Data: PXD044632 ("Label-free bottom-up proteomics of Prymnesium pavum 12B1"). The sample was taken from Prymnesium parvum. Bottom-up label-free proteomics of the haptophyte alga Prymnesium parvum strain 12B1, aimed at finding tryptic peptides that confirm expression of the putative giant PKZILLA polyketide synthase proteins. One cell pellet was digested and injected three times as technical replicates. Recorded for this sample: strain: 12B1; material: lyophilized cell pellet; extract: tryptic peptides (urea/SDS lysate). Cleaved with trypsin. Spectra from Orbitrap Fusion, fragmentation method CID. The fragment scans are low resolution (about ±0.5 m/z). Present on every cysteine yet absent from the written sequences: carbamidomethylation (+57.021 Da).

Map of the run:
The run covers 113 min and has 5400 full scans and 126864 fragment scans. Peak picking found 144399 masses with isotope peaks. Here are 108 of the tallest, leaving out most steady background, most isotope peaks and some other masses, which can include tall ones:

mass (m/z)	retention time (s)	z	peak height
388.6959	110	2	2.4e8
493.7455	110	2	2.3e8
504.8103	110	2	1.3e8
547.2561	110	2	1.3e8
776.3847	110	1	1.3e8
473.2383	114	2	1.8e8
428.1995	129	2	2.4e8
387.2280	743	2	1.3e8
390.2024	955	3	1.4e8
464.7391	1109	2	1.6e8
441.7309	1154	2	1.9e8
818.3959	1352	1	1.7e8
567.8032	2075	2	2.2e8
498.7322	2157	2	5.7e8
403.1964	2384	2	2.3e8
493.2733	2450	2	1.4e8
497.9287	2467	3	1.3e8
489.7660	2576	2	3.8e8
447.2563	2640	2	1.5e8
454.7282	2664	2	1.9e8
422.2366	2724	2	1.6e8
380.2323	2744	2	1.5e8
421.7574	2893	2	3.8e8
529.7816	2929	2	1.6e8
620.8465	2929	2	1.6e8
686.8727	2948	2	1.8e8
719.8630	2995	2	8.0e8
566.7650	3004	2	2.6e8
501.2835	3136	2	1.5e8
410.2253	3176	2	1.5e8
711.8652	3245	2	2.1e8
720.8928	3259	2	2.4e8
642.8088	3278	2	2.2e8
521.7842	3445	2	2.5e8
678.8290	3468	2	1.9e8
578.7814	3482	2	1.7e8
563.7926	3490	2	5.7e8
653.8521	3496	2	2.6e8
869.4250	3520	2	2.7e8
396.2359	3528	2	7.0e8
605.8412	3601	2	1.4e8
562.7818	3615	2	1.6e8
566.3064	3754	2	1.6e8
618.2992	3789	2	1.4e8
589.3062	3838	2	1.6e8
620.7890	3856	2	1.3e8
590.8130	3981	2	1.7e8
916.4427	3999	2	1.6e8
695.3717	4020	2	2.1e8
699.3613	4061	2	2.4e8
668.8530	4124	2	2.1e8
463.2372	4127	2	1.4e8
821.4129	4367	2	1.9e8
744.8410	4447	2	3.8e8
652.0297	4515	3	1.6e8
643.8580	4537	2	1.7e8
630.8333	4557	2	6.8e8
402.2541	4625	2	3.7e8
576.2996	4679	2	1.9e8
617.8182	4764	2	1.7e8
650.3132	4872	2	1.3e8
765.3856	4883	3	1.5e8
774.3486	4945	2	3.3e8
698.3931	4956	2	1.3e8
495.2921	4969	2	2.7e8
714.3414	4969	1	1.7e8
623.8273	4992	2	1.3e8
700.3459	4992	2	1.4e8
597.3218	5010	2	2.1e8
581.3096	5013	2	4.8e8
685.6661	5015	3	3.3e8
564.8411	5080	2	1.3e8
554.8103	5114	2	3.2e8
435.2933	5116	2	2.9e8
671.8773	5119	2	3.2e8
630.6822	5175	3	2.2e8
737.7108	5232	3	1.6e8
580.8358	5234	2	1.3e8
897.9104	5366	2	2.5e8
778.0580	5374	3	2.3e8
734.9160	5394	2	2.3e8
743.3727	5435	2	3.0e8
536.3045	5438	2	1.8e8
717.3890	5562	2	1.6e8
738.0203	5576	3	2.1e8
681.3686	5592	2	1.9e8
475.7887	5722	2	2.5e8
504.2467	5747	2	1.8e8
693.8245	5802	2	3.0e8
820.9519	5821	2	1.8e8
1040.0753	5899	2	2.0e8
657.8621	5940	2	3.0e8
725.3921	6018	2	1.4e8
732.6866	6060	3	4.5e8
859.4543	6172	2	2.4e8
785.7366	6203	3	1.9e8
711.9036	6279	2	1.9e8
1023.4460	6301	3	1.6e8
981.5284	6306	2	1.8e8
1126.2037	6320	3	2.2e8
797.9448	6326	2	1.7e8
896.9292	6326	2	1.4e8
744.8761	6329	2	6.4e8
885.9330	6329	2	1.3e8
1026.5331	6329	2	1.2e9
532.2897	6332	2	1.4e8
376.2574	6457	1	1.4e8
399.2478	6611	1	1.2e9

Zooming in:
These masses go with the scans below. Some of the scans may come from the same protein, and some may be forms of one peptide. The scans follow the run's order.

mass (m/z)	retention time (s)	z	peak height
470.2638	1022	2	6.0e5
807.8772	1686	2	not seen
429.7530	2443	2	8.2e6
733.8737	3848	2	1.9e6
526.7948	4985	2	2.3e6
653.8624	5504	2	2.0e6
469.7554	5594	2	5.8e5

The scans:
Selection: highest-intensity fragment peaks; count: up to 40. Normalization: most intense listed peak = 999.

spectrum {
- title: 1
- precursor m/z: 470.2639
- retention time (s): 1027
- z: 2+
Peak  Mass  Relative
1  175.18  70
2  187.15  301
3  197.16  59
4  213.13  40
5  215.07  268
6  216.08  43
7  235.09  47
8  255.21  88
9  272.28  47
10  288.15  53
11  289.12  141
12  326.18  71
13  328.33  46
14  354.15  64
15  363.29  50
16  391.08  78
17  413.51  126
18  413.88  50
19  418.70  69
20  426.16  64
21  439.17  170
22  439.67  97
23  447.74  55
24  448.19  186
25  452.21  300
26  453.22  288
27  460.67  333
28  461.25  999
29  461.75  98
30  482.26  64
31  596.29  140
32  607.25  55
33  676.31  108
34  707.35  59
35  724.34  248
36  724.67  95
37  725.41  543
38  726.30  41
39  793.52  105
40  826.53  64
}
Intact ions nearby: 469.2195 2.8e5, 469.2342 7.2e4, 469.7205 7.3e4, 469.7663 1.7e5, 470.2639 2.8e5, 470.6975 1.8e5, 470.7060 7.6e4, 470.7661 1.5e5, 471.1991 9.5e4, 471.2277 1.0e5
Peptide: LTEAQIHK (fairly high, 95%)
From: NAD(P)(+)--arginine ADP-ribosyltransferase (AB1Y20_016448, A0AB34IFX3)
Matched peaks:
187.15	a(2)+
197.16	b(2)-H2O+
215.07	b(2)+
326.18	b(3)-H2O+
363.29	y(6)++
413.88	y(7)++
461.25	parent-H2O++
596.29	y(5)+
707.35	y(6)-H2O+
725.41	y(6)+
726.30	y(6)+ iso1
793.52	b(7)+
826.53	y(7)+

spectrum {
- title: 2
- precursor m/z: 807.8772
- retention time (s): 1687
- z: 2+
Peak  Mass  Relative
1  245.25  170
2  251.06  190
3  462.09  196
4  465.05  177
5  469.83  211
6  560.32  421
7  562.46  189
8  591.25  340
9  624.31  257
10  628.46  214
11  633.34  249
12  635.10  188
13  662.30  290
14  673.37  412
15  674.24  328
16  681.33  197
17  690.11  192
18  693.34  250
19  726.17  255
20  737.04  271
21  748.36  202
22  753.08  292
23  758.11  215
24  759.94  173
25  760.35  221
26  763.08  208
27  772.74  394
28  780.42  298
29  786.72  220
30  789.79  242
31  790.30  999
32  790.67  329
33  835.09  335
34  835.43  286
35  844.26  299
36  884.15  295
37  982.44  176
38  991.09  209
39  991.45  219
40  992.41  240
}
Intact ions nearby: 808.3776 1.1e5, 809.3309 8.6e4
Peptide: AACSPHGVSDANTLSK (high, 99%)
From: NAD(P)(+)--arginine ADP-ribosyltransferase (AB1Y20_016448, A0AB34IFX3)
Matched peaks:
562.46	y(5)+
624.31	b(6)+
633.34	y(6)+
681.33	b(7)+
737.04	y(14)++
748.36	y(7)+
772.74	y(15)++
780.42	b(8)+
835.09	y(8)+
982.44	b(10)+
991.45	y(10)+

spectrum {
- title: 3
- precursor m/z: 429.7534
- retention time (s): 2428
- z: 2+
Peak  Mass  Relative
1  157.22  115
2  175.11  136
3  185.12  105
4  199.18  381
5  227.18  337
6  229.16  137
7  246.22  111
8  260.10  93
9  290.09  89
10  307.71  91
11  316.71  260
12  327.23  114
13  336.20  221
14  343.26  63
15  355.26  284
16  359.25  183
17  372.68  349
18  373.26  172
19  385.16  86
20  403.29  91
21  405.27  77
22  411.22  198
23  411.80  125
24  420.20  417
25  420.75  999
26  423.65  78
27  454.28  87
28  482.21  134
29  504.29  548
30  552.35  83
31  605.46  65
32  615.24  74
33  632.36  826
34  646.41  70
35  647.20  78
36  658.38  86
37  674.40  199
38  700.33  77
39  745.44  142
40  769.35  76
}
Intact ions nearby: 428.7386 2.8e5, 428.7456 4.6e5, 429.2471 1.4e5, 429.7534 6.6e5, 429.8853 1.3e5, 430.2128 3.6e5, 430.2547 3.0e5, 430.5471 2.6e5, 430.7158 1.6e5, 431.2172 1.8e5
Peptide: LLQTIDR (medium, 80%); or LIQTLDR (very low, 10%)
From: IQ motif and ubiquitin-like domain-containing protein (AB1Y20_012192, A0AB34INP4)
Matched peaks for the leading candidate:
157.22	y(1)-H2O+
175.11	y(1)+
199.18	a(2)+
227.18	b(2)+
290.09	y(2)+
316.71	y(5)++
327.23	a(3)+
355.26	b(3)+
373.26	y(6)++
385.16	y(3)-H2O+
403.29	y(3)+
420.75	parent-H2O++
504.29	y(4)+
552.35	b(5)-NH3+
615.24	y(5)-NH3+
632.36	y(5)+
745.44	y(6)+

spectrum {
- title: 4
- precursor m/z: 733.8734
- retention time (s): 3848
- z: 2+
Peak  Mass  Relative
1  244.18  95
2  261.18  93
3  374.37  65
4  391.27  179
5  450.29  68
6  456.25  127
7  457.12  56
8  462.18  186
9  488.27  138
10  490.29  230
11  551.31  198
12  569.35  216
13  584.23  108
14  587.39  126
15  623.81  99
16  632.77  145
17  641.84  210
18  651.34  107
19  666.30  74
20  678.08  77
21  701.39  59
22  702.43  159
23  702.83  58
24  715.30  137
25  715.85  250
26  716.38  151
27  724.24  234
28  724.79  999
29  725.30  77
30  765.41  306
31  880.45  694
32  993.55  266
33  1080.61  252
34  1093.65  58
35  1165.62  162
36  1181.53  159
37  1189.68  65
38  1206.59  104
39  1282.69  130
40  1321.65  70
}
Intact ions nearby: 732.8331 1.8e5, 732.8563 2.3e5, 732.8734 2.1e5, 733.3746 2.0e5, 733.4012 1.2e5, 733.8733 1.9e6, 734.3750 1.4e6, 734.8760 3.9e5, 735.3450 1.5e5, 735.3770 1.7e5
Peptide: LATTSIDGGYNLNK (high, 99%)
From: NAD(P)(+)--arginine ADP-ribosyltransferase (AB1Y20_016448, A0AB34IFX3)
Matched peaks:
244.18	y(2)-NH3+
261.18	y(2)+
374.37	y(3)+
456.25	b(5)-H2O+
488.27	y(4)+
569.35	b(6)-H2O+
587.39	b(6)+
641.84	y(12)++
651.34	y(5)+
702.43	b(7)+
724.79	parent-H2O++
765.41	y(7)+
880.45	y(8)+
993.55	y(9)+
1080.61	y(10)+
1093.65	b(11)+
1181.53	y(11)+
1189.68	b(12)-NH3+
1206.59	b(12)+
1282.69	y(12)+

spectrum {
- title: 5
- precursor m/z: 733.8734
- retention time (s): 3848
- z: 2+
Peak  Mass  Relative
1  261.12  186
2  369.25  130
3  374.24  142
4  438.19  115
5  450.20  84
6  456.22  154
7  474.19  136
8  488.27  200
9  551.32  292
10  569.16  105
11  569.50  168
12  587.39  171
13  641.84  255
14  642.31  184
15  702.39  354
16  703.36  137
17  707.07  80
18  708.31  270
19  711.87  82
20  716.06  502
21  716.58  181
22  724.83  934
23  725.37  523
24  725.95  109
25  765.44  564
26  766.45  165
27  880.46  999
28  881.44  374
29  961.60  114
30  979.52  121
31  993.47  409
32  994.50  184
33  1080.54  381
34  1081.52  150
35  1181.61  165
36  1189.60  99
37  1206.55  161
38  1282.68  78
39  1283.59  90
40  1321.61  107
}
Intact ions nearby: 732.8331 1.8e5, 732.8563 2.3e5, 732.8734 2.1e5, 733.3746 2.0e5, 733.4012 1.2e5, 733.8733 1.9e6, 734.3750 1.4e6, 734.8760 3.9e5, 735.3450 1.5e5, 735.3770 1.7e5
Same precursor as scan 4 and at about the same time. Shared peaks include scan 4's y(4)+, y(7)+, y(8)+, y(9)+, y(10)+, y(11)+, y(12)+ and y(12)++.
Peptide: LATTSIDGGYNLNK (high, 99%)
From: NAD(P)(+)--arginine ADP-ribosyltransferase (AB1Y20_016448, A0AB34IFX3)
Matched peaks:
261.12	y(2)+
369.25	b(4)-H2O+
374.24	y(3)+
456.22	b(5)-H2O+
474.19	b(5)+
488.27	y(4)+
587.39	b(6)+
641.84	y(12)++
702.39	b(7)+
703.36	b(7)+ iso1
708.31	y(6)+
724.83	parent-H2O++
765.44	y(7)+
766.45	y(7)+ iso1
880.46	y(8)+
881.44	y(8)+ iso1
979.52	b(10)+
993.47	y(9)+
994.50	y(9)+ iso1
1080.54	y(10)+
1081.52	y(10)+ iso1
1181.61	y(11)+
1189.60	b(12)-NH3+
1206.55	b(12)+
1282.68	y(12)+

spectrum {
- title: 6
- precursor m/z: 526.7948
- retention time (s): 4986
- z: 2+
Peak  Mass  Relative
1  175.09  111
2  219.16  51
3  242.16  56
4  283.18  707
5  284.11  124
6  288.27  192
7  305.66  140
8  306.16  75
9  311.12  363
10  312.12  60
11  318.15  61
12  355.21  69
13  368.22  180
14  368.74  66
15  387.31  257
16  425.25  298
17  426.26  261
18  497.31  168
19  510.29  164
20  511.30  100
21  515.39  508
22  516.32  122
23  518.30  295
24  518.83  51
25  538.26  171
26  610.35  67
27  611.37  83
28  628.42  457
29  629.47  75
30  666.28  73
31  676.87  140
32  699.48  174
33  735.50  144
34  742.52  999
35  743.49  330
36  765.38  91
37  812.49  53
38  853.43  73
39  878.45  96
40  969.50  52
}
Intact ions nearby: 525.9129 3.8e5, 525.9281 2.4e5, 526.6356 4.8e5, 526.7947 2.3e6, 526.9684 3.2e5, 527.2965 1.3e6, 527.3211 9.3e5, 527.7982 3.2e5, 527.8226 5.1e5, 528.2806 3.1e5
Peptide: FYNIQVLR (high, 99%)
From: NAD(P)(+)--arginine ADP-ribosyltransferase (AB1Y20_016448, A0AB34IFX3)
Matched peaks:
175.09	y(1)+
283.18	a(2)+
288.27	y(2)+
311.12	b(2)+
387.31	y(3)+
425.25	b(3)+
497.31	y(4)-H2O+
510.29	a(4)+
515.39	y(4)+
516.32	y(4)+ iso1
538.26	b(4)+
610.35	y(5)-H2O+
611.37	y(5)-NH3+
628.42	y(5)+
629.47	y(5)+ iso1
666.28	b(5)+
742.52	y(6)+
743.49	y(6)+ iso1
765.38	b(6)+
878.45	b(7)+

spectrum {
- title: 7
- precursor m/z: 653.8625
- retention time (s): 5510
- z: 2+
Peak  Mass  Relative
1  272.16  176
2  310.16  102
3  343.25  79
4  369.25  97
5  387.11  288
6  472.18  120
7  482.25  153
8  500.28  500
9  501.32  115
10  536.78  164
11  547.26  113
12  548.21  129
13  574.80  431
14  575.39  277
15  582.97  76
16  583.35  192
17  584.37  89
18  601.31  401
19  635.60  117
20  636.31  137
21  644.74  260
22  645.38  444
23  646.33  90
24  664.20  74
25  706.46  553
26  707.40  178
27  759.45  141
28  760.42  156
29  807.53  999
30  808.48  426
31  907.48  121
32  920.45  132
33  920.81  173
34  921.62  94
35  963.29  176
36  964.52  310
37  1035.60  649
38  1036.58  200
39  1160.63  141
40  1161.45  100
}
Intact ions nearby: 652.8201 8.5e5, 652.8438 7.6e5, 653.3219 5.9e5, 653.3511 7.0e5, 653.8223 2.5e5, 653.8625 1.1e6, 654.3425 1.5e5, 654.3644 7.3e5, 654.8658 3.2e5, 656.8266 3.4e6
Peptide: SALDITPLSVYK (high, 99%)
From: NAD(P)(+)--arginine ADP-ribosyltransferase (AB1Y20_016448, A0AB34IFX3)
Matched peaks:
272.16	b(3)+
310.16	y(2)+
369.25	b(4)-H2O+
387.11	b(4)+
482.25	b(5)-H2O+
500.28	b(5)+
501.32	b(5)+ iso1
574.80	y(10)++
583.35	b(6)-H2O+
584.37	b(6)-H2O+ iso1
601.31	b(6)+
644.74	parent-H2O++
706.46	y(6)+
707.40	y(6)+ iso1
807.53	y(7)+
808.48	y(7)+ iso1
920.45	y(8)+
1035.60	y(9)+
1036.58	y(9)+ iso1
1160.63	b(11)+
1161.45	b(11)+ iso1

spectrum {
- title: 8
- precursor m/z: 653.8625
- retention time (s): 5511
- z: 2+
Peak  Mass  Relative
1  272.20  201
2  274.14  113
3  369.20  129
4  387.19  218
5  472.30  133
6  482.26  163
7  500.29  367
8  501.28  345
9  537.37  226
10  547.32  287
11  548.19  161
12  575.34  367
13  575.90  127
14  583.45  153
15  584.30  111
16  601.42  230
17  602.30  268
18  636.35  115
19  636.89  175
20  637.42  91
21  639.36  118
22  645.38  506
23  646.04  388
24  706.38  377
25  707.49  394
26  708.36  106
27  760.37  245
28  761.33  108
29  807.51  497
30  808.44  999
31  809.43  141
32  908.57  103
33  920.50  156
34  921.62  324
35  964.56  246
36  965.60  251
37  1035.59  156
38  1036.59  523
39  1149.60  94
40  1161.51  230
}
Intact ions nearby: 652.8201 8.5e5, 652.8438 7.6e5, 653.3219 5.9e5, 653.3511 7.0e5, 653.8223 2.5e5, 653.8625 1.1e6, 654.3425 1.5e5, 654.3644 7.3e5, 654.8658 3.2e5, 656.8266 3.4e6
Same precursor as scan 7 and at about the same time. The peaks in common include that scan's b(3)+, b(4)+, b(5)+, b(6)+, y(6)+, y(7)+, y(8)+ and y(9)+.
Peptide: SALDITPLSVYK (fairly high, 90%)
From: NAD(P)(+)--arginine ADP-ribosyltransferase (AB1Y20_016448, A0AB34IFX3)
Matched peaks:
272.20	b(3)+
369.20	b(4)-H2O+
387.19	b(4)+
472.30	a(5)+
482.26	b(5)-H2O+
500.29	b(5)+
601.42	b(6)+
706.38	y(6)+
807.51	y(7)+
920.50	y(8)+
1035.59	y(9)+

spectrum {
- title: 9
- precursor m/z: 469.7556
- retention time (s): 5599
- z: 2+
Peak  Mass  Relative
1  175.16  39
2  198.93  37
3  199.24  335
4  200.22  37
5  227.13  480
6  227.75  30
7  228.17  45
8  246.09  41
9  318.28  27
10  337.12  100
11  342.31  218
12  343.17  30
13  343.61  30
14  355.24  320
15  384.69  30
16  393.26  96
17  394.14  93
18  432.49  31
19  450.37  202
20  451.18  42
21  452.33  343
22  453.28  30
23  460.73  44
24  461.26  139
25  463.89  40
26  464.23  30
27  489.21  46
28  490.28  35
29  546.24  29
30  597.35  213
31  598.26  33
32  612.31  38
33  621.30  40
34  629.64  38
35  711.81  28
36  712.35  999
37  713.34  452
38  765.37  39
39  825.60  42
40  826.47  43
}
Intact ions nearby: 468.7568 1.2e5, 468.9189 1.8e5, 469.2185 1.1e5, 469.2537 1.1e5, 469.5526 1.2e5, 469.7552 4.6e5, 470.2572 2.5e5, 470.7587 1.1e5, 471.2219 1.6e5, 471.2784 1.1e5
Peptide: LLDFGFAR (high, 99%)
From: IQ motif and ubiquitin-like domain-containing protein (AB1Y20_012192, A0AB34INP4)
Matched peaks:
175.16	y(1)+
199.24	a(2)+
227.13	b(2)+
246.09	y(2)+
342.31	b(3)+
393.26	y(3)+
450.37	y(4)+
451.18	y(4)+ iso1
489.21	b(4)+
546.24	b(5)+
597.35	y(5)+
598.26	y(5)+ iso1
712.35	y(6)+
713.34	y(6)+ iso1
825.60	y(7)+

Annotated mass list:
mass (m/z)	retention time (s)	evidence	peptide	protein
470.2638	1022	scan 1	LTEAQIHK	NAD(P)(+)--arginine ADP-ribosyltransferase (A0AB34IFX3)
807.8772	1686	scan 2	AACSPHGVSDANTLSK	NAD(P)(+)--arginine ADP-ribosyltransferase (A0AB34IFX3)
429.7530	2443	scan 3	LLQTIDR (I or L uncertain)	IQ motif and ubiquitin-like domain-containing protein (A0AB34INP4)
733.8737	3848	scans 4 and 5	LATTSIDGGYNLNK	NAD(P)(+)--arginine ADP-ribosyltransferase (A0AB34IFX3)
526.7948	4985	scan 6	FYNIQVLR	NAD(P)(+)--arginine ADP-ribosyltransferase (A0AB34IFX3)
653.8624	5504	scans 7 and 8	SALDITPLSVYK	NAD(P)(+)--arginine ADP-ribosyltransferase (A0AB34IFX3)
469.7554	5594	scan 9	LLDFGFAR	IQ motif and ubiquitin-like domain-containing protein (A0AB34INP4)

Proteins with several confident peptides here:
- Scans 1, 2, 4, 5, 6, 7 and 8: 5 peptides of NAD(P)(+)--arginine ADP-ribosyltransferase (AB1Y20_016448, A0AB34IFX3). These scans cover residues 329-350, 433-440, 531-546 and 674-685 of its 727 residues.
- Scans 3 and 9: 2 peptides of IQ motif and ubiquitin-like domain-containing protein (AB1Y20_012192, A0AB34INP4). These scans cover residues 378-385 and 636-642 of its 799 residues.